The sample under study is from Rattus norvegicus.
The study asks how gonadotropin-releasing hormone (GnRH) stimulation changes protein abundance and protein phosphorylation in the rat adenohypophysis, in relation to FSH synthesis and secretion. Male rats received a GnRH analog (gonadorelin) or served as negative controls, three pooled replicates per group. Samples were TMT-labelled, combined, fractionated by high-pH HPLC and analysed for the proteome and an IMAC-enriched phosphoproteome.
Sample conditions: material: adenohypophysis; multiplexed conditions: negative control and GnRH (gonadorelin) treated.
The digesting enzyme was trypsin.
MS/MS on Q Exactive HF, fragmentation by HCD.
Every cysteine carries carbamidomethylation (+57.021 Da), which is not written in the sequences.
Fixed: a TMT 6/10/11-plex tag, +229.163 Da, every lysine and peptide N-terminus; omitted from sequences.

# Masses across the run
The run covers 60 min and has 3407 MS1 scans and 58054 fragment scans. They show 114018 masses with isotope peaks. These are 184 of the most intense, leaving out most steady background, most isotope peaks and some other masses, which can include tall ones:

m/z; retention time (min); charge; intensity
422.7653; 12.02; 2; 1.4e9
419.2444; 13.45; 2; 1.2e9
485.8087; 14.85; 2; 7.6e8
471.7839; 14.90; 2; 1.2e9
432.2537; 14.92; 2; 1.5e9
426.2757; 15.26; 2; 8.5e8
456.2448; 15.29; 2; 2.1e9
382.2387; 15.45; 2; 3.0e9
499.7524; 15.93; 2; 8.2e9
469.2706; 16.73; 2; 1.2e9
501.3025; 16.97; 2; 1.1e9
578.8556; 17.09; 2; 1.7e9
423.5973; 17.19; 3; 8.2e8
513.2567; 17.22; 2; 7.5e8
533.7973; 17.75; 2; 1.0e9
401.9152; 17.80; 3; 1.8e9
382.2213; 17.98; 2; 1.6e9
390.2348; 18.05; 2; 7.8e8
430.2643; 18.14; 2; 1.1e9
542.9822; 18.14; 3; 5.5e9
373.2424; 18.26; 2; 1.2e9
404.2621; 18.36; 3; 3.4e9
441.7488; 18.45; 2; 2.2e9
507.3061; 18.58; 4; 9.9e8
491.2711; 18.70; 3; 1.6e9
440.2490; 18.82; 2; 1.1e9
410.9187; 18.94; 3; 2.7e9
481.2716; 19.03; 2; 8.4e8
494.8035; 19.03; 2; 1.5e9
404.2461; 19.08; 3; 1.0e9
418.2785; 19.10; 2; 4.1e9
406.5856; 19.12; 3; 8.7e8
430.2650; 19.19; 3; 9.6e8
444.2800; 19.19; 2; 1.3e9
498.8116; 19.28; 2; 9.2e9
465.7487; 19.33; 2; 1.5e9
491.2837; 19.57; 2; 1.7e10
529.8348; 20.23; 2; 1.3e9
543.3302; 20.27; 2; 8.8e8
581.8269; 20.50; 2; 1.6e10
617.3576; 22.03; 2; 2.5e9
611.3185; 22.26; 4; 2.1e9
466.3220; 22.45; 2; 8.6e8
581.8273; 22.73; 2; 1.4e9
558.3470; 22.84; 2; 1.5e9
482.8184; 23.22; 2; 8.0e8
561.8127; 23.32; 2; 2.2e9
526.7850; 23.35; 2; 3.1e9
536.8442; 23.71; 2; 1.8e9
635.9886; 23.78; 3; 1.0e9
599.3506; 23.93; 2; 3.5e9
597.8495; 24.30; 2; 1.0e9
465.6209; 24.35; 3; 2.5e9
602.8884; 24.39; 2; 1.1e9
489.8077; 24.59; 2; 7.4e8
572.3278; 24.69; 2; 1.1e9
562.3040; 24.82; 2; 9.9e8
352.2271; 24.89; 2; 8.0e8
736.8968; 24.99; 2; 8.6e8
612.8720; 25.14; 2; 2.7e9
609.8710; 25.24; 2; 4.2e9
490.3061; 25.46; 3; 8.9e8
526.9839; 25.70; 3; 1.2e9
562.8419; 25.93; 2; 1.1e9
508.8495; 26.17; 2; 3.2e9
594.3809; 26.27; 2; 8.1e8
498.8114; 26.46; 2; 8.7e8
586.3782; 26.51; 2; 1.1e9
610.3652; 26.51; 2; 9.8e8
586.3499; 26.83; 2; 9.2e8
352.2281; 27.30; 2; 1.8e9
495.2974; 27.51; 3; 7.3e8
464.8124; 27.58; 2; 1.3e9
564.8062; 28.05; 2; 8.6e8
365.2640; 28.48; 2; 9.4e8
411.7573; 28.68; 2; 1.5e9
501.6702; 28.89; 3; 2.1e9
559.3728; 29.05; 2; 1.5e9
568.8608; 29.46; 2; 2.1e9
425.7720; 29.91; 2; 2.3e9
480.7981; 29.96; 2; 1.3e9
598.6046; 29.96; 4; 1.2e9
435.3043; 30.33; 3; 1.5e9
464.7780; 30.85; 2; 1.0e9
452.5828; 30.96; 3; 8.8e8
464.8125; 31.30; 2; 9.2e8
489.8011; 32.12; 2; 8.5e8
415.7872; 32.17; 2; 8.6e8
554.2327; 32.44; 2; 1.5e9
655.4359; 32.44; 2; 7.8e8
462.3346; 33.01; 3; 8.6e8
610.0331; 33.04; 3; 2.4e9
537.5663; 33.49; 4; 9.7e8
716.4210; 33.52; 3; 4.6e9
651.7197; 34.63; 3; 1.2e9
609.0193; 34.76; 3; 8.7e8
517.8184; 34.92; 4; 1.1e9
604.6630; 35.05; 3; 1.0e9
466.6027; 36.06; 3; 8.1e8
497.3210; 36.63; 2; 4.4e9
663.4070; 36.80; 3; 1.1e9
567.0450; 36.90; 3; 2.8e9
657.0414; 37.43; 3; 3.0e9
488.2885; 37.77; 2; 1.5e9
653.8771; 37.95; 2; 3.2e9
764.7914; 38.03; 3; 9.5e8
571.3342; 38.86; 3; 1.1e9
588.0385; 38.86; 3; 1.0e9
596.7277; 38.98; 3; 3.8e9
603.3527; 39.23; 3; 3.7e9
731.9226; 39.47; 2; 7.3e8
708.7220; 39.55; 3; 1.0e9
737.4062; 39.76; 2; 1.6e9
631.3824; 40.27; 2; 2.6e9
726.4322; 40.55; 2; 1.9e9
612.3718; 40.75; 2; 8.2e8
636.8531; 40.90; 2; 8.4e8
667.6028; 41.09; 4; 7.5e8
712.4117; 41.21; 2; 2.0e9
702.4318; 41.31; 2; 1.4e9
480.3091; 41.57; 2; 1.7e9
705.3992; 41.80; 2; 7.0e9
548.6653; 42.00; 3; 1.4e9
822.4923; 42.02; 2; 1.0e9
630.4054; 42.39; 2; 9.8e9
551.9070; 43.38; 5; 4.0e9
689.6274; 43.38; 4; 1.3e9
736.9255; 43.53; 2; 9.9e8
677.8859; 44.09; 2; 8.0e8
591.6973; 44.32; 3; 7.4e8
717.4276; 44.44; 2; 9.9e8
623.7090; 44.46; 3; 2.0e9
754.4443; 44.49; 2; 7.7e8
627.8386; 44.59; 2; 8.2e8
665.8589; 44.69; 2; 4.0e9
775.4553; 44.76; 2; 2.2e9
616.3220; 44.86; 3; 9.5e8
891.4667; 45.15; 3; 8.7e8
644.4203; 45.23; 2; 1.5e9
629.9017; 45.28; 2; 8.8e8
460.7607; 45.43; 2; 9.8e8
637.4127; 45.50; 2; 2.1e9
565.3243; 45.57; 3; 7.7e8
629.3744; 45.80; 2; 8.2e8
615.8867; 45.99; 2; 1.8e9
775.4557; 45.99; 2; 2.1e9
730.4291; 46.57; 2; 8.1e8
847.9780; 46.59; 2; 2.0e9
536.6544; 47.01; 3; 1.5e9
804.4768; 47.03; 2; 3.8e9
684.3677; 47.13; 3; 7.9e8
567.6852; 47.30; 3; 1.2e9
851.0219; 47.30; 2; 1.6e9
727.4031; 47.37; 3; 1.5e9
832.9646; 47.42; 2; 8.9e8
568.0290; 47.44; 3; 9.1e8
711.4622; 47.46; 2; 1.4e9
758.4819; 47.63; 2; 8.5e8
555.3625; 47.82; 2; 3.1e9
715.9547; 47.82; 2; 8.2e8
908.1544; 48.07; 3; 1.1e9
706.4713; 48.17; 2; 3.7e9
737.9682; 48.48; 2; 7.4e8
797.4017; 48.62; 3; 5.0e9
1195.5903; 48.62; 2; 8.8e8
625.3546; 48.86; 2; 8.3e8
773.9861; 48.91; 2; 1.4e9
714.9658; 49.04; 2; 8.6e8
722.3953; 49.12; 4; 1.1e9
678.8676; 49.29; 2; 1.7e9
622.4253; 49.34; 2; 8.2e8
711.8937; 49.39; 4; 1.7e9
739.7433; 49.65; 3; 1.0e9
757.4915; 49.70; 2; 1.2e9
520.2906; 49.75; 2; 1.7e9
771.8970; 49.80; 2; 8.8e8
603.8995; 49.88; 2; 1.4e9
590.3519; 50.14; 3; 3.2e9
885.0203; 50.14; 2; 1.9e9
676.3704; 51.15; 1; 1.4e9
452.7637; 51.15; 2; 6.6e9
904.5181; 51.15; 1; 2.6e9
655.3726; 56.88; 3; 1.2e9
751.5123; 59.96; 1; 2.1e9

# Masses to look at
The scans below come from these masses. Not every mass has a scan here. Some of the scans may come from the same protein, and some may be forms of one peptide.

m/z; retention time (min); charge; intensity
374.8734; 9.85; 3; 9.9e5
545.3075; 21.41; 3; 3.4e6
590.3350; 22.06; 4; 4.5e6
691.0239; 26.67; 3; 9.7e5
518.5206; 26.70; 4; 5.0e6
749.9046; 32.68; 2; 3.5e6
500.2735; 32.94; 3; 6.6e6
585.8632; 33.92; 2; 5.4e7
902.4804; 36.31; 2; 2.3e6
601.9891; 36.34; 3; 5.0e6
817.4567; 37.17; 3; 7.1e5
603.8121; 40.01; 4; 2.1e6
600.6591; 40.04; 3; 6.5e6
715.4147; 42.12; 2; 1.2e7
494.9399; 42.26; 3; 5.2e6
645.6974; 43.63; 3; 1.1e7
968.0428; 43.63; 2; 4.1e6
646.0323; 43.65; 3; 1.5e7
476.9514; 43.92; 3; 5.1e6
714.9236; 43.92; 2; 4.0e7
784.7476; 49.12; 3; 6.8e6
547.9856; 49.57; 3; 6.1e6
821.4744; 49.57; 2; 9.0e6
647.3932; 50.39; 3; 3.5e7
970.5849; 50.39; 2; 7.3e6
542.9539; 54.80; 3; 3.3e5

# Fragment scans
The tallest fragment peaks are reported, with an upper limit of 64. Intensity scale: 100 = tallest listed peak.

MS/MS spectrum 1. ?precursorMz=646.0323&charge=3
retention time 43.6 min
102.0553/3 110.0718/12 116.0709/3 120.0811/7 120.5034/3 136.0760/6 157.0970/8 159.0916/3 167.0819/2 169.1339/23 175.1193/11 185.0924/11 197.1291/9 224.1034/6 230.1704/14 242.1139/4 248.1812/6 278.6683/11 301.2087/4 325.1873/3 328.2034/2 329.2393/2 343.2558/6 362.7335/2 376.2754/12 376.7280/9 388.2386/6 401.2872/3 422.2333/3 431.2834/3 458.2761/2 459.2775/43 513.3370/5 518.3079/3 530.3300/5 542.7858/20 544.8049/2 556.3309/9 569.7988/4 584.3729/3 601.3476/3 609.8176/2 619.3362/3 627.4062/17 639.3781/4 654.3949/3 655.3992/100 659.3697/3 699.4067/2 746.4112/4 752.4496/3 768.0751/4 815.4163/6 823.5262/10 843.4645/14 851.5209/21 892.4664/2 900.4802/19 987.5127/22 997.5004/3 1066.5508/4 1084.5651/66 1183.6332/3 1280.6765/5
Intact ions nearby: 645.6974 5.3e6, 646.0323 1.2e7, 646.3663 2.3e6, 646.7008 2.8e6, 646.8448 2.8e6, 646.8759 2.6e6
Fragment assignments:
* 175.1193 = y1
* 401.2872 = y3
* 530.3300 = y4
* 659.3697 = y5
* 746.4112 = y6
* 843.4645 = y7
* 422.2333 = y7^2
* 900.4802 = y8
* 987.5127 = y9
* 1084.5651 = y10
* 542.7858 = y10^2
* 1183.6332 = y11
* 1280.6765 = y12
* 301.2087 = b1
* 388.2386 = b2
* 459.2775 = b3
* 556.3309 = b4
* 655.3992 = b5
* 752.4496 = b6
* 851.5209 = b7
* 1066.5508 = y10-18
* 431.2834 = a3
* 627.4062 = a5
* 823.5262 = a7
* 157.0970 = int PS-28
* 167.0819 = int PS-18
* 169.1339 = int PV-28
* 185.0924 = int PS
* 197.1291 = int PV
* 224.1034 = int PSG-18
* 242.1139 = int PSG
* 102.0553 = imm(E)
* 230.1704 = tag ion
Best match: ASAPVPVPSGPSEELLR via the M+1 peak
P(correct): 0.99
From: Elastin microfibril interfacer 1 (Emilin1, A0A8I6AGS7)

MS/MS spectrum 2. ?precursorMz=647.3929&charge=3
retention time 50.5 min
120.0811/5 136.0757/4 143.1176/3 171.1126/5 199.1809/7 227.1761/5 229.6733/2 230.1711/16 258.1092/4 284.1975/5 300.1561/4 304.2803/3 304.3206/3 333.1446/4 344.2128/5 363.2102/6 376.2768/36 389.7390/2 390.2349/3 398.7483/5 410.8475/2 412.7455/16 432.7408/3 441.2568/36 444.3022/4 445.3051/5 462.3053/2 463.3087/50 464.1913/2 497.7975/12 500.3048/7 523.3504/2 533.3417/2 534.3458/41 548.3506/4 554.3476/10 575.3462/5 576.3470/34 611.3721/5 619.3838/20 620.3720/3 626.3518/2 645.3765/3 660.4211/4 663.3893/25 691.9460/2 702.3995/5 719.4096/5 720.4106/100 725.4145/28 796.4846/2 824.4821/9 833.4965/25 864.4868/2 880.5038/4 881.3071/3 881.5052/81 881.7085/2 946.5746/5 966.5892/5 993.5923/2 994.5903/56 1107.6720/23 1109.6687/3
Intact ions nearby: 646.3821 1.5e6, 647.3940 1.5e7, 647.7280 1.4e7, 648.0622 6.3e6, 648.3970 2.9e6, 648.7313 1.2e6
Fragment assignments:
* 376.2768 = y1
* 463.3087 = y2
* 534.3458 = y3
* 663.3893 = y4
* 720.4106 = y5
* 833.4965 = y6
* 946.5746 = y7
* 344.2128 = b1
* 554.3476 = b3
* 611.3721 = b4
* 725.4145 = b5
* 824.4821 = b6
* 881.5052 = b7
* 994.5903 = b8
* 1107.6720 = b9
* 645.3765 = y4-18
* 702.3995 = y5-18
* 864.4868 = b7-17
* 796.4846 = a6
* 966.5892 = a8
* 143.1176 = int LG-28
* 171.1126 = int LG
* 199.1809 = int LL-28
* 227.1761 = int LL
* 258.1092 = int GEA
* 284.1975 = int GLL
* 300.1561 = int IGE
* 230.1711 = tag ion
Best match: NPLGNVGLLIGEASK
P(correct): 0.99
From: Very long-chain specific acyl-CoA dehydrogenase, mitochondrial (Acadvl, P45953)

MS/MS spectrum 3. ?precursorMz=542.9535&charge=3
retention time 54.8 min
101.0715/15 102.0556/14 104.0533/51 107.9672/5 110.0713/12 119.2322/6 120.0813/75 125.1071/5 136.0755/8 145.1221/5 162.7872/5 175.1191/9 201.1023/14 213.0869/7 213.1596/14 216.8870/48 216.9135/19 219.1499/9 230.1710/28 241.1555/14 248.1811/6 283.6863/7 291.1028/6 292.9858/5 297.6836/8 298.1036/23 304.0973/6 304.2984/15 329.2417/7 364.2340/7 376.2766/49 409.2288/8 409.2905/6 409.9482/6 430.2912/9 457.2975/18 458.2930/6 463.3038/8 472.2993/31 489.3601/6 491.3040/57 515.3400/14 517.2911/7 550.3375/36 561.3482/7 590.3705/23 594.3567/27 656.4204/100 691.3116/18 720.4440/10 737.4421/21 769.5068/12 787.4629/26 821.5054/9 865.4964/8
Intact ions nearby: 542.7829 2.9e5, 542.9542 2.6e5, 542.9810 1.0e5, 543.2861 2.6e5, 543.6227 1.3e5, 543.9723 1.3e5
Fragment assignments: no ion series assigned
Best match: unidentified

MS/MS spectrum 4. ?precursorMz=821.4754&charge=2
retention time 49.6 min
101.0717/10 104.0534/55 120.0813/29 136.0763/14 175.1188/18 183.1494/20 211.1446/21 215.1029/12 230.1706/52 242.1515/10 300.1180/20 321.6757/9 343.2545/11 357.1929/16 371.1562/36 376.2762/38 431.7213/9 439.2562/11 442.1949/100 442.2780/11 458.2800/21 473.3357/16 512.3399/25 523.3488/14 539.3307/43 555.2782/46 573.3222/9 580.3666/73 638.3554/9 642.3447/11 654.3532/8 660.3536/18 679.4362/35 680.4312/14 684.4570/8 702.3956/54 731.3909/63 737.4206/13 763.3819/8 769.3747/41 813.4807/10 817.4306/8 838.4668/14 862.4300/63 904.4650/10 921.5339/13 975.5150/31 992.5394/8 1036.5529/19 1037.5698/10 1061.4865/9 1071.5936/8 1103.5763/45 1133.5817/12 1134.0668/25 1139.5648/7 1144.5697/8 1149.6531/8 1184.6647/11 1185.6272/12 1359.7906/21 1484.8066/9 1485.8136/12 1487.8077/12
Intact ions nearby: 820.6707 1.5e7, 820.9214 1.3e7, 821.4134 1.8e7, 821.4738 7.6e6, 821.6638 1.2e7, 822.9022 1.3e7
Fragment assignments:
* 175.1188 = y1
* 1071.5936 = y10
* 1184.6647 = y11
* 343.2545 = b1
* 458.2800 = b2
* 684.4570 = b4
* 813.4807 = b5
* 101.0717 = imm(Q)
* 230.1706 = tag ion
Best match: LDLLEEQVAGAVR
P(correct): 0.90
From: Elastin microfibril interfacer 1 (Emilin1, A0A8I6AGS7)
Likely also present: AGGSASAMLQPLLDNQVGFK (3+, m/z 821.46): y1 376.2762, b5 573.3222, y3 580.3666, b6 660.3536, y4 679.4362, b7 731.3909, b8 862.4300, y6 921.5339, b9 975.5150, b10 1103.5763, y8 1149.6531, y10 1359.7906

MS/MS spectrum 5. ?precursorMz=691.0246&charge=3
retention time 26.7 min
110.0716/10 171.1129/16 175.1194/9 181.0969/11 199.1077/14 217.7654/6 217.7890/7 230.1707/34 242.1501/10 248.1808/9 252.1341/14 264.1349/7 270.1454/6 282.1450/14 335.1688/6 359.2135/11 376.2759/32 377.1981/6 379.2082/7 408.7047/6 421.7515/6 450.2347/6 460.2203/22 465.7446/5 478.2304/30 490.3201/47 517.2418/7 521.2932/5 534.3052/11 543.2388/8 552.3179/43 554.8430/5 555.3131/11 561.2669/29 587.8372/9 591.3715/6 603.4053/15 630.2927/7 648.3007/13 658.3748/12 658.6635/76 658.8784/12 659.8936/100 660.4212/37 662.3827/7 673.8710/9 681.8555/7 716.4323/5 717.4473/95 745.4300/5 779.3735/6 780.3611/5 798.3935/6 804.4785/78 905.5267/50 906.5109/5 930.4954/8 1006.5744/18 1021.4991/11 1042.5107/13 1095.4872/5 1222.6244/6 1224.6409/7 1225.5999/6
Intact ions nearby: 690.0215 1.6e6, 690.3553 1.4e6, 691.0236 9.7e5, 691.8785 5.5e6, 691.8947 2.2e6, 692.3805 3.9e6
Fragment assignments:
* 175.1194 = y1
* 408.7047 = y7^2
* 1042.5107 = y9
* 930.4954 = b6
* 465.7446 = b6^2
* 798.3935 = y7-18
* 110.0716 = imm(H)
* 230.1707 = tag ion
Best match: HTGYLEVPEHSQAAFR
P(correct): 0.90
From: tRNA methyltransferase 10 homolog C (Trmt10c, Q5U2R4)

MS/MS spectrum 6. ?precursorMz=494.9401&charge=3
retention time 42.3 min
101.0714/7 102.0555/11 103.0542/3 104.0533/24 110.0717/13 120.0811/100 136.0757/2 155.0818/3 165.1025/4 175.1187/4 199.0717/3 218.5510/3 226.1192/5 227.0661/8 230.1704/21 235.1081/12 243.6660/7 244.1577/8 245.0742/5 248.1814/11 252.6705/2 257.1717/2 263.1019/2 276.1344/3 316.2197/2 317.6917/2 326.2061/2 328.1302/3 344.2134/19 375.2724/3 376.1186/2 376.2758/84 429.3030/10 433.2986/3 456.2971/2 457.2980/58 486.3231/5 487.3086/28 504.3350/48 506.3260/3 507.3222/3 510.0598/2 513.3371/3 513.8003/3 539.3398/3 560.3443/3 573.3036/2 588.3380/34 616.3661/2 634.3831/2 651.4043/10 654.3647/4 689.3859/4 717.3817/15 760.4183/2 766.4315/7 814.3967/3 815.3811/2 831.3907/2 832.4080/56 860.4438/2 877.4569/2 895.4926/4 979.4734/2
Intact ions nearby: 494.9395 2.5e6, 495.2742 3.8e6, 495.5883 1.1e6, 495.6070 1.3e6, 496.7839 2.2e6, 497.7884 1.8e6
Fragment assignments:
* 376.2758 = y1
* 504.3350 = y2
* 252.6705 = y2^2
* 651.4043 = y3
* 326.2061 = y3^2
* 766.4315 = y4
* 344.2134 = b1
* 457.2980 = b2
* 588.3380 = b3
* 717.3817 = b4
* 832.4080 = b5
* 979.4734 = b6
* 486.3231 = y2-18
* 487.3086 = y2-17
* 244.1577 = y2-17^2
* 634.3831 = y3-17
* 317.6917 = y3-17^2
* 877.4569 = y5-18
* 814.3967 = b5-18
* 815.3811 = b5-17
* 316.2197 = a1
* 429.3030 = a2
* 560.3443 = a3
* 689.3859 = a4
* 235.1081 = int DF-28
* 263.1019 = int DF
* 276.1344 = int FQ
* 376.1186 = int MED
* 101.0714 = imm(Q)
* 102.0555 = imm(E)
* 104.0533 = imm(M)
* 120.0811 = imm(F)
* 230.1704 = tag ion
Best match: NLMEDFQK
P(correct): 0.99
From: Vacuolar protein sorting-associated protein 45 (Vps45, O08700)

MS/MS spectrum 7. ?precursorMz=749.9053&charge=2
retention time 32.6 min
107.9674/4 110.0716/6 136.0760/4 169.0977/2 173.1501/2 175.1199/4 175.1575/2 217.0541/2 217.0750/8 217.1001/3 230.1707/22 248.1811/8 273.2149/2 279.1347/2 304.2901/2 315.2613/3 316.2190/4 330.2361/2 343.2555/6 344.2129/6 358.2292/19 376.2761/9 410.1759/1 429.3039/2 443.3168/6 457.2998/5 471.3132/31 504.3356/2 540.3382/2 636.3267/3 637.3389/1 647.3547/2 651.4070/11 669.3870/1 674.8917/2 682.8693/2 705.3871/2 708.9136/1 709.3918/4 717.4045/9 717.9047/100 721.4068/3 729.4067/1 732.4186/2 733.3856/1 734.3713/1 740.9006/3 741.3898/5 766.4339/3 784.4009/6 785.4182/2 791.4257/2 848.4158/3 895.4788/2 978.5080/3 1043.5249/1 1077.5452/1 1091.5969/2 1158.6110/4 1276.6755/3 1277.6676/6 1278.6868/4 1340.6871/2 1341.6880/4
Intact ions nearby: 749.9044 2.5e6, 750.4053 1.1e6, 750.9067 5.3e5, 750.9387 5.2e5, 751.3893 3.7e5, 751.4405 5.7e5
Relative to scan 6, the neutral mass is about 16.00 Da heavier. The peaks in common include that scan's b1, b2, y1, y2, y3 and y4. Moved by the same mass: scan 6's b4 to 733.3856, b5 to 848.4158.
Fragment assignments:
* 376.2761 = y1
* 504.3356 = y2
* 651.4070 = y3
* 766.4339 = y4
* 895.4788 = y5
* 344.2129 = b1
* 457.2998 = b2
* 733.3856 = b4
* 848.4158 = b5
* 1091.5969 = y7-64
* 540.3382 = b3-64
* 316.2190 = a1
* 429.3039 = a2
* 705.3871 = a4
* 717.9047 = prec-64^2
* 740.9006 = prec-18^2
* 741.3898 = prec-17^2
* 230.1707 = tag ion
Best match: NLM(ox)EDFQK
P(correct): 0.99
From: Vacuolar protein sorting-associated protein 45 (Vps45, O08700)

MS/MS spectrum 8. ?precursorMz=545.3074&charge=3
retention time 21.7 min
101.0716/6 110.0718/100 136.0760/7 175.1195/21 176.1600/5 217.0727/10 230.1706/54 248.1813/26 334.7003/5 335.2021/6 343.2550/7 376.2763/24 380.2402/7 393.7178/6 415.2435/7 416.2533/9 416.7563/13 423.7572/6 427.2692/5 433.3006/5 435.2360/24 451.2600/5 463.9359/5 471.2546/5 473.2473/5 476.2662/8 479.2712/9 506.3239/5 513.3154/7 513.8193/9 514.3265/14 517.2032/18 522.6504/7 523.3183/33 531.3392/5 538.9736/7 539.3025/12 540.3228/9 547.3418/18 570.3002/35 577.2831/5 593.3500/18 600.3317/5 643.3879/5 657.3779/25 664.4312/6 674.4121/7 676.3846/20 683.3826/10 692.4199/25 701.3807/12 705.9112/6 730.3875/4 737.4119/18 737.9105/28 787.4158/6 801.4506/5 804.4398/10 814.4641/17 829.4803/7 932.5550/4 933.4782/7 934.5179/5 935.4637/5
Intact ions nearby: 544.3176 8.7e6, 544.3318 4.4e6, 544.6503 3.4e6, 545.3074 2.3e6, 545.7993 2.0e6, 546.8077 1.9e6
Fragment assignments:
* 376.2763 = y1
* 547.3418 = y3
* 676.3846 = y4
* 804.4398 = y5
* 471.2546 = y6^2
* 343.2550 = b1
* 506.3239 = b2
* 593.3500 = b3
* 692.4199 = b4
* 829.4803 = b5
* 415.2435 = b5^2
* 479.2712 = b6^2
* 787.4158 = y5-17
* 393.7178 = y5-18^2
* 674.4121 = b4-18
* 538.9736 = prec-18^3
* 539.3025 = prec-17^3
* 101.0716 = imm(Q)
* 110.0718 = imm(H)
* 136.0760 = imm(Y)
* 230.1706 = tag ion
Best match: LYSVHQEGNK via the M+1 peak
P(correct): 0.90
From: T-complex protein 1 subunit theta (Cct8, D4ACB8)
Likely also present: NQGATIHLPPSNR (3+, m/z 545.30): y1 175.1195, y4 473.2473, y5 570.3002, b4 600.3317, y6 683.3826, b5 701.3807, b6 814.4641

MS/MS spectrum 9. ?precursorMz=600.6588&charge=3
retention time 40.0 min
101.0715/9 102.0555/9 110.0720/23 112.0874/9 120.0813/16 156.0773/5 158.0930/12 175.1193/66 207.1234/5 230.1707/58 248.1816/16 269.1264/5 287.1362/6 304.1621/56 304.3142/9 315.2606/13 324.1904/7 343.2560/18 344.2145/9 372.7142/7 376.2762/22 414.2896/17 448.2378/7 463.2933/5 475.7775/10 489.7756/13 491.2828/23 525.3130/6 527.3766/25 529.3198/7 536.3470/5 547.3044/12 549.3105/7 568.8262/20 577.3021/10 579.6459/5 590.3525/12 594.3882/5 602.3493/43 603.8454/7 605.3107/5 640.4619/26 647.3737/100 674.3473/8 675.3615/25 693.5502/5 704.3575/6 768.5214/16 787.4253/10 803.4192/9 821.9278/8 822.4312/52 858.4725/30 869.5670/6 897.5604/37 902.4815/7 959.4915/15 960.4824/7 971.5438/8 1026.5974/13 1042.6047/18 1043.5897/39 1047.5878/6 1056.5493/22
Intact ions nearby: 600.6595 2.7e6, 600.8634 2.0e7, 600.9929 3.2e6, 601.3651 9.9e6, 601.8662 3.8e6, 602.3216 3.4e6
Fragment assignments:
* 175.1193 = y1
* 448.2378 = y3
* 547.3044 = y4
* 675.3615 = y5
* 822.4312 = y6
* 959.4915 = y7
* 1056.5493 = y8
* 577.3021 = y9^2
* 344.2145 = b1
* 491.2828 = b2
* 590.3525 = b3
* 647.3737 = b4
* 489.7756 = b7^2
* 158.0930 = y1-17
* 463.2933 = a2
* 101.0715 = imm(Q)
* 110.0720 = imm(H)
* 112.0874 = imm(R-17)
* 120.0813 = imm(F)
* 230.1707 = tag ion
Best match: NFVGPPHFQVICR
P(correct): 0.99
From: Cytoplasmic FMR1-interacting protein (Cyfip1, A0ABK0LKV3)
Likely also present: LALLQEER (2+, m/z 600.86): y2 304.1621, b2 414.2896, b3 527.3766, b4 640.4619, y5 674.3473, b5 768.5214, y7 858.4725, b6 897.5604

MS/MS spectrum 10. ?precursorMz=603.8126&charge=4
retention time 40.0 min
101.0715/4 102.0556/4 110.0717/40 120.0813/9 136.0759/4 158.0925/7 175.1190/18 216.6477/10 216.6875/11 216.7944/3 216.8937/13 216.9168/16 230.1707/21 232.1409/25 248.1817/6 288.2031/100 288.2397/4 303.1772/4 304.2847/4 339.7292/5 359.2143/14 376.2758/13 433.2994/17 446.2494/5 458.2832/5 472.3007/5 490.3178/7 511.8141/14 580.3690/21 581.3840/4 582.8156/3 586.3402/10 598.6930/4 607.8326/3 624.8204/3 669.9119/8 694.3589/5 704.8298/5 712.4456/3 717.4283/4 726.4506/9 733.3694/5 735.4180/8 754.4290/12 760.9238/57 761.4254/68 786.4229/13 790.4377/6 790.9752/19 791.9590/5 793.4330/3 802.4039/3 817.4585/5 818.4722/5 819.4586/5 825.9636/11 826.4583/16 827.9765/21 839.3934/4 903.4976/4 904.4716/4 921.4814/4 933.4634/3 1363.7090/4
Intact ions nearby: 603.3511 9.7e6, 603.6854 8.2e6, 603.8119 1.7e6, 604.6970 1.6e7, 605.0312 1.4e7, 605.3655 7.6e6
Fragment assignments:
* 376.2758 = y1
* 433.2994 = y2
* 580.3690 = y3
* 717.4283 = y4
* 359.2143 = y4^2
* 818.4722 = y5
* 624.8204 = y8^2
* 704.8298 = y9^2
* 458.2832 = b2
* 586.3402 = b3
* 754.4290 = b5
* 446.2494 = b6^2
* 582.8156 = b8^2
* 733.3694 = b10^2
* 839.3934 = b12-18^2
* 101.0715 = imm(Q)
* 102.0556 = imm(E)
* 110.0717 = imm(H)
* 120.0813 = imm(F)
* 230.1707 = tag ion
Best match: LDQPAHICWDETHFGK
P(correct): 0.99
From: Dolichyl-phosphate-mannose--protein mannosyltransferase (Pomt2, A0A9K3Y6U6)

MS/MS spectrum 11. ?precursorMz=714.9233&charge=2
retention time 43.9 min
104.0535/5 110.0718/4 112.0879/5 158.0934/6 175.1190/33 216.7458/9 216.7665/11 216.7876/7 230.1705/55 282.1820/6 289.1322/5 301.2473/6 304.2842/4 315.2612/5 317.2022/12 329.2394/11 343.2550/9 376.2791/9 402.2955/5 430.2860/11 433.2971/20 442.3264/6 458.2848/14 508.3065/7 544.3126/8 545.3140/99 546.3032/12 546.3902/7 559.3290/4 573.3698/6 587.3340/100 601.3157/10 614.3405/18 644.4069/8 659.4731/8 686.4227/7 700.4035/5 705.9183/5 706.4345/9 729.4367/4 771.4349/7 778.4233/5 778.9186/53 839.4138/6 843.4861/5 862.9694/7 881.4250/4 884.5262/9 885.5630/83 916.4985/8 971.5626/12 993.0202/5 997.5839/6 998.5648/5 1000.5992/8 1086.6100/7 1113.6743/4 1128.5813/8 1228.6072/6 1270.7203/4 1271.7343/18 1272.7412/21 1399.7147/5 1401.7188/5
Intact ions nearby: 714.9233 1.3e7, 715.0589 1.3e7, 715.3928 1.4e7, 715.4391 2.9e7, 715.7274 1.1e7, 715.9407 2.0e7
Fragment assignments:
* 175.1190 = y1
* 700.4035 = y7
* 771.4349 = y8
* 971.5626 = y10
* 1086.6100 = y11
* 343.2550 = b1
* 458.2848 = b2
* 559.3290 = b3
* 729.4367 = b5
* 843.4861 = b7
* 158.0934 = y1-17
* 315.2612 = a1
* 430.2860 = a2
* 705.9183 = prec-18^2
* 112.0879 = imm(R-17)
* 230.1705 = tag ion
Best match: LDTVAGGLQGLR
P(correct): 0.90
From: Elastin microfibril interfacer 1 (Emilin1, A0A8I6AGS7)
Likely also present: SIDPELLGK (2+, m/z 715.44): y1 376.2791, y2 433.2971, b3 545.3140, y6 885.5630, b7 997.5839, y8 1113.6743

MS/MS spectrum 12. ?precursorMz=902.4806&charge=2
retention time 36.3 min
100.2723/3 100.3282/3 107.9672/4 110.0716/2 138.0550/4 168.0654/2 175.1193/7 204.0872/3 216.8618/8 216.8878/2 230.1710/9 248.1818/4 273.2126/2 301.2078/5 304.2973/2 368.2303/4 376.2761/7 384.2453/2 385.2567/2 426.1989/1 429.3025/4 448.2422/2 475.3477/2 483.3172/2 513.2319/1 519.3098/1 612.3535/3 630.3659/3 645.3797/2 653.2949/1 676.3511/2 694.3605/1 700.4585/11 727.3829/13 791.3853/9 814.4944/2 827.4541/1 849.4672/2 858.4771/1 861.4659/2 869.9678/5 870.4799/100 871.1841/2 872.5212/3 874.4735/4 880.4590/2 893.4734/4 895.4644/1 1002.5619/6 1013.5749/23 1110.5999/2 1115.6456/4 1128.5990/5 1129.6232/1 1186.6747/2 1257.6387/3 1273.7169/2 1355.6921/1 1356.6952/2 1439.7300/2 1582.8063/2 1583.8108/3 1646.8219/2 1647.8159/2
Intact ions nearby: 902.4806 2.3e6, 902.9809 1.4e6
Fragment assignments:
* 175.1193 = y1
* 385.2567 = y3
* 1013.5749 = y10
* 1128.5990 = y11
* 1257.6387 = y12
* 1356.6952 = y13
* 301.2078 = b1
* 448.2422 = b2
* 676.3511 = b4
* 791.3853 = b5
* 368.2303 = y3-17
* 1110.5999 = y11-18
* 384.2453 = b2-64
* 612.3535 = b4-64
* 727.3829 = b5-64
* 1355.6921 = b12-64
* 273.2126 = a1
* 519.3098 = a3
* 870.4799 = prec-64^2
* 893.4734 = prec-18^2
* 230.1710 = tag ion
Best match: AM(ox)VEN(deam)GGLVTSNPLR
P(correct): 0.99
From: Very long-chain specific acyl-CoA dehydrogenase, mitochondrial (Acadvl, P45953)

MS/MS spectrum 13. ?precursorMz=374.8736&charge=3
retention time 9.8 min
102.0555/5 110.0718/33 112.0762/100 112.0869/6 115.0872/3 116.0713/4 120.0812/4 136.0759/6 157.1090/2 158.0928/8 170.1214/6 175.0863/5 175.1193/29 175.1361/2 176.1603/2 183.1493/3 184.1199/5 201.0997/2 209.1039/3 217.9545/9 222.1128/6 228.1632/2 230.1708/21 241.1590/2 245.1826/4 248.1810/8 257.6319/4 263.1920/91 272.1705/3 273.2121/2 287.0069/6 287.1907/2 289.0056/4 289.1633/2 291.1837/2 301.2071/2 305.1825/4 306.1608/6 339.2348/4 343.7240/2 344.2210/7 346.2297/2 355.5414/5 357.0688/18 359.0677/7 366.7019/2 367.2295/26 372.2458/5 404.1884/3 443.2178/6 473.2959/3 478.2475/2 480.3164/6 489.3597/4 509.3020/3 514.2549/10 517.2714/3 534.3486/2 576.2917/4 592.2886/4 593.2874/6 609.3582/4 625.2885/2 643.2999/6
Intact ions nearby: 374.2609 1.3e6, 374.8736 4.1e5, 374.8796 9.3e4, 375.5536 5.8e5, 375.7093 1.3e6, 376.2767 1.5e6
Fragment assignments:
* 175.1193 = y1
* 306.1608 = y2
* 443.2178 = y3
* 222.1128 = y3^2
* 514.2549 = y4
* 257.6319 = y4^2
* 643.2999 = y5
* 367.2295 = b1
* 184.1199 = b1^2
* 480.3164 = b2
* 609.3582 = b3
* 305.1825 = b3^2
* 157.1090 = y1-18
* 158.0928 = y1-17
* 625.2885 = y5-18
* 339.2348 = a1
* 102.0555 = imm(E)
* 110.0718 = imm(H)
* 112.0869 = imm(R-17)
* 230.1708 = tag ion
Best match: HLEAHMR
P(correct): 0.99
From: Zinc finger protein Pegasus (Ikzf5, A6HWW7)

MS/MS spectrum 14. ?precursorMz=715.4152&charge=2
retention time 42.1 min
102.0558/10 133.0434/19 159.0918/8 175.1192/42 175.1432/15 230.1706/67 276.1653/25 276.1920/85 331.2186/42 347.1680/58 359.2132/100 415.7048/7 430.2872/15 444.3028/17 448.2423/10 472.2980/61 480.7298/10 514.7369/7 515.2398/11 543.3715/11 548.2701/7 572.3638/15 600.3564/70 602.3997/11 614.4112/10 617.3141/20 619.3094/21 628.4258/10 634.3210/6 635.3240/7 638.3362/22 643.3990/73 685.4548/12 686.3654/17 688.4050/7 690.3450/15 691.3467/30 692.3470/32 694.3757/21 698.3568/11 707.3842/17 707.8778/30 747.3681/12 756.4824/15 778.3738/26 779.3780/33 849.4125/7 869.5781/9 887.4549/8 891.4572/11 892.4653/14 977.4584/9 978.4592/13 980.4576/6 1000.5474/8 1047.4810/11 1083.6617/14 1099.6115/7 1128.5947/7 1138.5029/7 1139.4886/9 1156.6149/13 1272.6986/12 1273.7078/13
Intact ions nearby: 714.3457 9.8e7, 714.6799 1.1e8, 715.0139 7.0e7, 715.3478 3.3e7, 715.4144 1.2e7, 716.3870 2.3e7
Fragment assignments:
* 175.1192 = y1
* 347.1680 = y3
* 887.4549 = y9
* 1000.5474 = y10
* 1099.6115 = y11
* 331.2186 = b1
* 430.2872 = b2
* 543.3715 = b3
* 614.4112 = b4
* 756.4824 = b6
* 1083.6617 = b9
* 230.1706 = tag ion
Best match: TVLAAAIVDGDR
P(correct): 0.99
From: Serine/threonine-protein kinase MRCK beta (Cdc42bpb, Q7TT49)

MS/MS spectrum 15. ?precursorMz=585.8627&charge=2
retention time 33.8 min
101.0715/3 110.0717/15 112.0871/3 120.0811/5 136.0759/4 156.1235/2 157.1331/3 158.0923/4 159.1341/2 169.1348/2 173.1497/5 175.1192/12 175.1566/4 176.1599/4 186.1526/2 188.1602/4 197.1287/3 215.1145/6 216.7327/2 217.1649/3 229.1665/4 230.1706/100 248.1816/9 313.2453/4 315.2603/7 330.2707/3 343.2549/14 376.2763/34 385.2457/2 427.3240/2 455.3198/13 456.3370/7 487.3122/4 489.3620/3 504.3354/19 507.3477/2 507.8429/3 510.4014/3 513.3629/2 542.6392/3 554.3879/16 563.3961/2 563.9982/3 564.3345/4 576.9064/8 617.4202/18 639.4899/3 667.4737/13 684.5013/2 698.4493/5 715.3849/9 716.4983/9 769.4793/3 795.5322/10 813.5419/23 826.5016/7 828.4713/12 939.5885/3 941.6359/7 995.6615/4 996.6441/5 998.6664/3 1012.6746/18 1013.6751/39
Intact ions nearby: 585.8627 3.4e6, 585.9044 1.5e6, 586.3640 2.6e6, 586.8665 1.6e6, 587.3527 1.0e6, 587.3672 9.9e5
Fragment assignments:
* 175.1192 = y1
* 715.3849 = y8
* 828.4713 = y9
* 343.2549 = b1
* 456.3370 = b2
* 513.3629 = b3
* 698.4493 = b5
* 769.4793 = b6
* 826.5016 = b7
* 939.5885 = b8
* 158.0923 = y1-17
* 215.1145 = y2-17
* 315.2603 = a1
* 101.0715 = imm(Q)
* 112.0871 = imm(R-17)
* 230.1706 = tag ion
Best match: LLGGQAGLGR
P(correct): 0.99
From: Elastin microfibril interfacer 1 (Emilin1, A0A8I6AGS7)

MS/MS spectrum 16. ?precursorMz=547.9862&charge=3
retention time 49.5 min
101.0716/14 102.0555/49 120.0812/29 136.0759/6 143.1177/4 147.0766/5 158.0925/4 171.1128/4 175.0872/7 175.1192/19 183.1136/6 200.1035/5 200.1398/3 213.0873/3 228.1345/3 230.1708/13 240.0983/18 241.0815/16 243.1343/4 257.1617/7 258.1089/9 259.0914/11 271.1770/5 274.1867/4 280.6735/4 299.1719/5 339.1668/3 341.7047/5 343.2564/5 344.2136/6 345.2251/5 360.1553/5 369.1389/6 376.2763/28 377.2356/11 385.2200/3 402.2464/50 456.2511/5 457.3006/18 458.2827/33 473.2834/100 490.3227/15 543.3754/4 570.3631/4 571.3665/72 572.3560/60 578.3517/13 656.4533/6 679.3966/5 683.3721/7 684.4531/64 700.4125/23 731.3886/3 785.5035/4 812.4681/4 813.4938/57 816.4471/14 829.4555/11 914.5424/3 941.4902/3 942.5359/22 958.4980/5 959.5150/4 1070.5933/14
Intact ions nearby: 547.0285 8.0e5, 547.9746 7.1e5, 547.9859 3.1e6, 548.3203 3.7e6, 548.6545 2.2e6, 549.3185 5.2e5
The same neutral mass as scan 4, at another charge and at about the same time. The peaks in common include that scan's b1, b2, b4, b5 and y1.
Fragment assignments:
* 175.1192 = y1
* 274.1867 = y2
* 345.2251 = y3
* 402.2464 = y4
* 473.2834 = y5
* 572.3560 = y6
* 700.4125 = y7
* 829.4555 = y8
* 958.4980 = y9
* 343.2564 = b1
* 458.2827 = b2
* 571.3665 = b3
* 684.4531 = b4
* 813.4938 = b5
* 942.5359 = b6
* 1070.5933 = b7
* 158.0925 = y1-17
* 257.1617 = y2-17
* 385.2200 = y4-17
* 543.3754 = a3
* 656.4533 = a4
* 785.5035 = a5
* 914.5424 = a6
* 143.1177 = int VA-28
* 171.1128 = int VA
* 200.1035 = int AGA
* 200.1398 = int QV-28
* 228.1345 = int QV
* 240.0983 = int EQ-18
* 241.0815 = int EE-18
* 243.1343 = int LE
* 258.1089 = int EQ
* 259.0914 = int EE
* 299.1719 = int QVA
* 101.0716 = imm(Q)
* 102.0555 = imm(E)
* 230.1708 = tag ion
Best match: LDLLEEQVAGAVR
P(correct): 0.99
From: Elastin microfibril interfacer 1 (Emilin1, A0A8I6AGS7)

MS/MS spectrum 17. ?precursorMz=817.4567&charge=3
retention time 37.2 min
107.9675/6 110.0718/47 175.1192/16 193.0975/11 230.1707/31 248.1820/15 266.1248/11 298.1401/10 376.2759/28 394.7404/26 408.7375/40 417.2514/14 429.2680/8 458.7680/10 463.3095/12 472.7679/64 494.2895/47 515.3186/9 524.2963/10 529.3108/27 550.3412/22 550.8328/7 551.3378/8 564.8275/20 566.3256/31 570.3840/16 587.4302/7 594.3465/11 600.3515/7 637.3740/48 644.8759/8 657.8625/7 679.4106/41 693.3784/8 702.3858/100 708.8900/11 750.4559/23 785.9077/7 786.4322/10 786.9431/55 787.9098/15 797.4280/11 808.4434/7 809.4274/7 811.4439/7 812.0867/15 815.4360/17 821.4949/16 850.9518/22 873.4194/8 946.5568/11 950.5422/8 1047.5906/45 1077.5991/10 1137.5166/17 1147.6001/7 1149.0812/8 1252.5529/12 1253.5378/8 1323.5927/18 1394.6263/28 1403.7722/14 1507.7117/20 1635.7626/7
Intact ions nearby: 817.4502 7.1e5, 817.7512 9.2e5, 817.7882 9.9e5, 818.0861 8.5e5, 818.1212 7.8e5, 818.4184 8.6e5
Fragment assignments:
* 376.2759 = y1
* 463.3095 = y2
* 550.3412 = y3
* 637.3740 = y4
* 750.4559 = y5
* 821.4949 = y6
* 950.5422 = y7
* 1047.5906 = y8
* 524.2963 = y8^2
* 587.4302 = b1
* 494.2895 = b5^2
* 550.8328 = b6^2
* 594.3465 = b7^2
* 644.8759 = b8^2
* 1403.7722 = b9
* 702.3858 = b9^2
* 815.4360 = b11^2
* 850.9518 = b12^2
* 693.3784 = b9-18^2
* 811.4439 = prec-18^3
* 298.1401 = int PEA
* 230.1707 = tag ion
* 551.3378 = b6^2 isotope
Best match: KMPGDLSTDPEALSSSK
P(correct): 0.99
From: Kinase non-catalytic C-lobe domain-containing protein 1 (Kndc1, D4A8Q2)

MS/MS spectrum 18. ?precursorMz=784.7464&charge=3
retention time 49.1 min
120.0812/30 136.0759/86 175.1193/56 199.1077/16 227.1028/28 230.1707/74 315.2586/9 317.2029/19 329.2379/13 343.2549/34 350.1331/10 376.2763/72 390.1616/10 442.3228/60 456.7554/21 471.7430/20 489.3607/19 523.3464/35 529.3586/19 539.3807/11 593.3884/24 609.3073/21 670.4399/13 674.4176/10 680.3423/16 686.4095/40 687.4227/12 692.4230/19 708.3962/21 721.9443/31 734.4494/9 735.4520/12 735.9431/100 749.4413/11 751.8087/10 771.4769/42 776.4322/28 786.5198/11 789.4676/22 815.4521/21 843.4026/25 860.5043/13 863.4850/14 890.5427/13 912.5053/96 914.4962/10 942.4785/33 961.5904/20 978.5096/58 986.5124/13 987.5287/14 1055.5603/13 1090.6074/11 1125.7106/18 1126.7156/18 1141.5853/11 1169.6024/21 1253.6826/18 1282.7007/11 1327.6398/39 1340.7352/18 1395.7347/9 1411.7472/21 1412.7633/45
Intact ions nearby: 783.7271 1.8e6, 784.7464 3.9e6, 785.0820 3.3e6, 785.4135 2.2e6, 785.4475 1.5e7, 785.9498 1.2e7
Fragment assignments:
* 376.2763 = y1
* 523.3464 = y2
* 686.4095 = y3
* 815.4521 = y4
* 912.5053 = y5
* 456.7554 = y5^2
* 329.2379 = b1
* 442.3228 = b2
* 529.3586 = b3
* 692.4230 = b4
* 749.4413 = b5
* 863.4850 = b6
* 978.5096 = b7
* 1141.5853 = b8
* 1327.6398 = b10
* 350.1331 = int DYA
* 120.0812 = imm(F)
* 136.0759 = imm(Y)
* 230.1707 = tag ion
Best match: VISYGNDYADLPEYFK
P(correct): 0.99
From: Protein FAM118B (Fam118b, Q4QQT2)
Likely also present: SYEAYVLNIIR (2+, m/z 785.45): y1 175.1193, b3 609.3073, b4 680.3423, y7 890.5427, b6 942.4785, y8 961.5904, b7 1055.5603, b8 1169.6024

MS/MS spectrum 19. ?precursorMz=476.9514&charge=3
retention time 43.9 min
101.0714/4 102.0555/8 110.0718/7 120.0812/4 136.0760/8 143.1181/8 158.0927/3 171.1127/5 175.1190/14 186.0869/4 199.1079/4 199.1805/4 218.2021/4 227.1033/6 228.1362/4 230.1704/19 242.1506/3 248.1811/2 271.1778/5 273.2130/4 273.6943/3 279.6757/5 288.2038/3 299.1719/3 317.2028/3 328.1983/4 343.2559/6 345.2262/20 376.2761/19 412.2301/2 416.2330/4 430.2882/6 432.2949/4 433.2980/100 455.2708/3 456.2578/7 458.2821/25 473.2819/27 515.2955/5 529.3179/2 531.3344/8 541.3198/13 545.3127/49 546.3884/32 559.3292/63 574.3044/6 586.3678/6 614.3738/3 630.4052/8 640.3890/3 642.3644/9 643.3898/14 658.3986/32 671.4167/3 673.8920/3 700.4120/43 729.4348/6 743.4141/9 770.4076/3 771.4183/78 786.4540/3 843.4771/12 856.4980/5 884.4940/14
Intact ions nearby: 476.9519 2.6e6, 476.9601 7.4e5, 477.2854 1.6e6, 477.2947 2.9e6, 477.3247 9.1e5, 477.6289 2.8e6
The same neutral mass as scan 11, at another charge and at about the same time. The peaks in common include scan 11's b1, b2, b3, b5, b7, y1 and y7.
Fragment assignments:
* 175.1190 = y1
* 288.2038 = y2
* 345.2262 = y3
* 473.2819 = y4
* 586.3678 = y5
* 643.3898 = y6
* 700.4120 = y7
* 343.2559 = b1
* 458.2821 = b2
* 559.3292 = b3
* 658.3986 = b4
* 729.4348 = b5
* 786.4540 = b6
* 843.4771 = b7
* 158.0927 = y1-17
* 271.1778 = y2-17
* 328.1983 = y3-17
* 455.2708 = y4-18
* 456.2578 = y4-17
* 541.3198 = b3-18
* 640.3890 = b4-18
* 430.2882 = a2
* 531.3344 = a3
* 630.4052 = a4
* 143.1181 = int VA-28
* 171.1127 = int VA
* 186.0869 = int QG
* 228.1362 = int VAG
* 242.1506 = int LQ
* 299.1719 = int GLQ
* 101.0714 = imm(Q)
* 230.1704 = tag ion
Best match: LDTVAGGLQGLR
P(correct): 0.99
From: Elastin microfibril interfacer 1 (Emilin1, A0A8I6AGS7)

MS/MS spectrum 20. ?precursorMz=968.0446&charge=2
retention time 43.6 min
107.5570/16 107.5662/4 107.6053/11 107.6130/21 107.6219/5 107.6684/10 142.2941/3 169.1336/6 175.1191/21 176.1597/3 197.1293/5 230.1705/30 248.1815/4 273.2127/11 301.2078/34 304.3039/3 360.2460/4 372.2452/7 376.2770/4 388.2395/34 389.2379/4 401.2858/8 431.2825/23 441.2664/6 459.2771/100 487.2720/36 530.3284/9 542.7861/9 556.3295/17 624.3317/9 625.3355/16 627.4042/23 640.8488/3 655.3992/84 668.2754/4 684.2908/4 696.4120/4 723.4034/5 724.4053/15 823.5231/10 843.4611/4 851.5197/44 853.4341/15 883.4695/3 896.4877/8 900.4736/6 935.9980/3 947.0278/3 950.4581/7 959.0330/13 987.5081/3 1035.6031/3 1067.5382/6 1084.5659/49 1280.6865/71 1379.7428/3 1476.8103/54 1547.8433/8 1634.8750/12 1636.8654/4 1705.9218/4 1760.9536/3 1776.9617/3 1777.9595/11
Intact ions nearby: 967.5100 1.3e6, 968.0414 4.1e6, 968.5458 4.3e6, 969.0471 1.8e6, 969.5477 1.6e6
Fragment assignments:
* 175.1191 = y1
* 401.2858 = y3
* 530.3284 = y4
* 843.4611 = y7
* 900.4736 = y8
* 987.5081 = y9
* 1084.5659 = y10
* 542.7861 = y10^2
* 1280.6865 = y12
* 640.8488 = y12^2
* 1379.7428 = y13
* 1476.8103 = y14
* 1547.8433 = y15
* 1634.8750 = y16
* 301.2078 = b1
* 388.2395 = b2
* 459.2771 = b3
* 556.3295 = b4
* 655.3992 = b5
* 851.5197 = b7
* 1035.6031 = b9
* 1760.9536 = b16
* 1067.5382 = y10-17
* 441.2664 = b3-18
* 273.2127 = a1
* 360.2460 = a2
* 431.2825 = a3
* 627.4042 = a5
* 823.5231 = a7
* 959.0330 = prec-18^2
* 169.1336 = int PV-28
* 197.1293 = int PV
* 230.1705 = tag ion
Best match: ASAPVPVPSGPSEELLR
P(correct): 0.99
From: Elastin microfibril interfacer 1 (Emilin1, A0A8I6AGS7)

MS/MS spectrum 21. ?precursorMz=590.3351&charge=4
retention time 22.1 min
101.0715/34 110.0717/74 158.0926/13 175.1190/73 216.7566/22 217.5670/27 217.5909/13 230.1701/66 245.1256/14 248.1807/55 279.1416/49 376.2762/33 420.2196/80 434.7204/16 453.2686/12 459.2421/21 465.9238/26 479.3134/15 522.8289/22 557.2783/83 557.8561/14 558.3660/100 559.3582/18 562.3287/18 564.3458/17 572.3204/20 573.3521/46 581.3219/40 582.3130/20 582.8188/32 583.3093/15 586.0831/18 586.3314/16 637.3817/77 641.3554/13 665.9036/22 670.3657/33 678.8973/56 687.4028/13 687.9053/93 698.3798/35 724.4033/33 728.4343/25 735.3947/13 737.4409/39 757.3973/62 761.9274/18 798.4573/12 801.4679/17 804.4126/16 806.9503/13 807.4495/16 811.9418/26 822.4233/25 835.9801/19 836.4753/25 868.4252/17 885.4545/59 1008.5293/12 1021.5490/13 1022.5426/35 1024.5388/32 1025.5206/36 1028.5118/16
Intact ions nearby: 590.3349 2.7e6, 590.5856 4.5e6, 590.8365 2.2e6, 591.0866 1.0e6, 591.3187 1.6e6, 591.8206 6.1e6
Fragment assignments:
* 175.1190 = y1
* 420.2196 = y4
* 557.2783 = y5
* 279.1416 = y5^2
* 670.3657 = y6
* 757.3973 = y7
* 885.4545 = y8
* 479.3134 = b4^2
* 522.8289 = b5^2
* 573.3521 = b6^2
* 637.3817 = b7^2
* 687.9053 = b8^2
* 737.4409 = b9^2
* 801.4679 = b10^2
* 158.0926 = y1-17
* 868.4252 = y8-17
* 434.7204 = y8-17^2
* 564.3458 = b6-18^2
* 678.8973 = b8-18^2
* 728.4343 = b9-18^2
* 835.9801 = b11-18^2
* 836.4753 = b11-17^2
* 586.0831 = prec-17^4
* 101.0715 = imm(Q)
* 110.0717 = imm(H)
* 230.1701 = tag ion
* 586.3314 = prec-17^4 isotope
Best match: KLQESTQTVQSLHGSTR
P(correct): 0.99
From: Serine/threonine-protein kinase MRCK beta (Cdc42bpb, Q7TT49)

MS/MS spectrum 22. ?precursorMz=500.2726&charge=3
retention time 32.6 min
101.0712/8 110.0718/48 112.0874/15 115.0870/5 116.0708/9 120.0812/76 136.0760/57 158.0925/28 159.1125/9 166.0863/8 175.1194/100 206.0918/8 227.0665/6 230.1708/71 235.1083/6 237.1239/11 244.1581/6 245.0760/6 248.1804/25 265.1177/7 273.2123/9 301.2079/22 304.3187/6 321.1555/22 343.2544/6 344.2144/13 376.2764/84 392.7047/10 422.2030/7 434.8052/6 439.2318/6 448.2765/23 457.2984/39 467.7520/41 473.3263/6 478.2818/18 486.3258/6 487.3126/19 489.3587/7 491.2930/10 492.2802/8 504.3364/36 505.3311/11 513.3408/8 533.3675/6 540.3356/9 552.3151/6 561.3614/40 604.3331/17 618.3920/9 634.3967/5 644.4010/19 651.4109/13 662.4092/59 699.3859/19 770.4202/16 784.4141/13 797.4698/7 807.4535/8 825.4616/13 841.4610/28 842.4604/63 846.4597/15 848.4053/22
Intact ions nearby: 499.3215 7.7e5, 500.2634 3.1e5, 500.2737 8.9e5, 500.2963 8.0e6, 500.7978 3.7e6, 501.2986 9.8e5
Same neutral mass as scan 7, at another charge and at about the same time. The peaks in common include that scan's b1, b2, b5, y1, y2 and y3.
Fragment assignments:
* 376.2764 = y1
* 504.3364 = y2
* 651.4109 = y3
* 344.2144 = b1
* 457.2984 = b2
* 604.3331 = b3
* 848.4053 = b5
* 486.3258 = y2-18
* 487.3126 = y2-17
* 244.1581 = y2-17^2
* 439.2318 = y5-18^2
* 540.3356 = b3-64
* 101.0712 = imm(Q)
* 120.0812 = imm(F)
* 230.1708 = tag ion
Best match: NLM(ox)EDFQK
P(correct): 0.99
From: Vacuolar protein sorting-associated protein 45 (Vps45, O08700)

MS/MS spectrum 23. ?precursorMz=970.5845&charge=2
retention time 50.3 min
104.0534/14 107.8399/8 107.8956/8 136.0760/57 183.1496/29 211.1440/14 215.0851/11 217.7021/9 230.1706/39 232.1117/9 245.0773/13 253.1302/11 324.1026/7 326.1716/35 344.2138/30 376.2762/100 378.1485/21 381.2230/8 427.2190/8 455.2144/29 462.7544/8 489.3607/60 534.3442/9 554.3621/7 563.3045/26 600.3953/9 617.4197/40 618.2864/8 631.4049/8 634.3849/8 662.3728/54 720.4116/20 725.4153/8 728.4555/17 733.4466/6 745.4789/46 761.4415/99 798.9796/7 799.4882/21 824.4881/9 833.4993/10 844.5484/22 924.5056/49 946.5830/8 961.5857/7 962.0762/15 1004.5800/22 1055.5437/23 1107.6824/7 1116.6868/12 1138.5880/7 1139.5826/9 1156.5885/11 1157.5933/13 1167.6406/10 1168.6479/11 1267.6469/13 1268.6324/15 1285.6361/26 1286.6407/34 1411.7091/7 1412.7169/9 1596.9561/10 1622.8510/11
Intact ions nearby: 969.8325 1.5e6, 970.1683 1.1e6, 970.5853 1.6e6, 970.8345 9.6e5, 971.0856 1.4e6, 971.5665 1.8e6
Same neutral mass as scan 2, in a different charge state and at about the same time. Recurring here: scan 2's b5, b6, b9, y1, y3, y5, y6 and y7.
Fragment assignments:
* 376.2762 = y1
* 534.3442 = y3
* 720.4116 = y5
* 833.4993 = y6
* 946.5830 = y7
* 1116.6868 = y9
* 1596.9561 = y14
* 798.9796 = y14^2
* 344.2138 = b1
* 725.4153 = b5
* 824.4881 = b6
* 1107.6824 = b9
* 961.5857 = prec-18^2
* 962.0762 = prec-17^2
* 230.1706 = tag ion
Best match: NPLGNVGLLIGEASK
P(correct): 0.99
From: Very long-chain specific acyl-CoA dehydrogenase, mitochondrial (Acadvl, P45953)
Likely also present: GFEVVYMTEPIDEYCVQQLK (3+, m/z 969.50): y2 489.3607, b3 563.3045, y3 617.4197, b4 662.3728, y4 745.4789, b5 761.4415, y5 844.5484, b6 924.5056, y6 1004.5800, b7 1055.5437, b8 1156.5885, y7 1167.6406, b9 1285.6361, y9 1411.7091

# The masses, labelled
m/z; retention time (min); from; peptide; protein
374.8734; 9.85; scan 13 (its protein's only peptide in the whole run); HLEAHMR; Ikzf5 (rests on one peptide)
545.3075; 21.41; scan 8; LYSVHQEGNK via the M+1 peak; Cct8
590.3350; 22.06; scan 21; KLQESTQTVQSLHGSTR; Cdc42bpb
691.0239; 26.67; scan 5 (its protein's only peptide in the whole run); HTGYLEVPEHSQAAFR; Trmt10c (rests on one peptide)
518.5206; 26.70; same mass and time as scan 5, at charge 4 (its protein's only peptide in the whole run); HTGYLEVPEHSQAAFR; Trmt10c (rests on one peptide)
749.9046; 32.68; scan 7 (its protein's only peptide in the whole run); NLM(ox)EDFQK; Vps45 (rests on one peptide)
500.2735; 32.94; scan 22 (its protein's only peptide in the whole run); NLM(ox)EDFQK; Vps45 (rests on one peptide)
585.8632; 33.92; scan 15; LLGGQAGLGR; Emilin1
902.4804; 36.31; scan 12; AM(ox)VEN(deam)GGLVTSNPLR; Acadvl
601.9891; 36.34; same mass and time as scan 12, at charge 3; AM(ox)VEN(deam)GGLVTSNPLR; Acadvl
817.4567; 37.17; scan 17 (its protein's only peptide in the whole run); KMPGDLSTDPEALSSSK; Kndc1 (rests on one peptide)
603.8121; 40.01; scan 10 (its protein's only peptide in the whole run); LDQPAHICWDETHFGK; Pomt2 (rests on one peptide)
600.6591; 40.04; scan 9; NFVGPPHFQVICR; Cyfip1
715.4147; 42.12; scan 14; TVLAAAIVDGDR; Cdc42bpb
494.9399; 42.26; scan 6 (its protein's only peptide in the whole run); NLMEDFQK; Vps45 (rests on one peptide)
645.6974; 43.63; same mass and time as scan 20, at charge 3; ASAPVPVPSGPSEELLR; Emilin1
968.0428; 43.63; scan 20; ASAPVPVPSGPSEELLR; Emilin1
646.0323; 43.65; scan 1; ASAPVPVPSGPSEELLR via the M+1 peak; Emilin1
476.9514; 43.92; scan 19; LDTVAGGLQGLR; Emilin1
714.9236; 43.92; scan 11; LDTVAGGLQGLR; Emilin1
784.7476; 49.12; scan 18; VISYGNDYADLPEYFK; Fam118b
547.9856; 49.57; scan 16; LDLLEEQVAGAVR; Emilin1
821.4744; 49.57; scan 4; LDLLEEQVAGAVR; Emilin1
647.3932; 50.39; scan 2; NPLGNVGLLIGEASK; Acadvl
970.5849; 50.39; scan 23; NPLGNVGLLIGEASK; Acadvl
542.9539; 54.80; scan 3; no label; -

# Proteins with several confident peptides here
- Scans 1, 4, 11, 15, 16, 19 and 20: 4 peptides of Elastin microfibril interfacer 1 (Emilin1, A0A8I6AGS7). These scans cover residues 324-340, 512-524, 785-796 and 827-836 of its 1064 residues.
- Scans 2, 12 and 23: 2 peptides of Very long-chain specific acyl-CoA dehydrogenase, mitochondrial (Acadvl, P45953). These scans cover residues 493-507 and 640-654 of its 655 residues.
- Scans 14 and 21: 2 peptides of Serine/threonine-protein kinase MRCK beta (Cdc42bpb, Q7TT49). These scans cover residues 460-476 and 1243-1254 of its 1713 residues.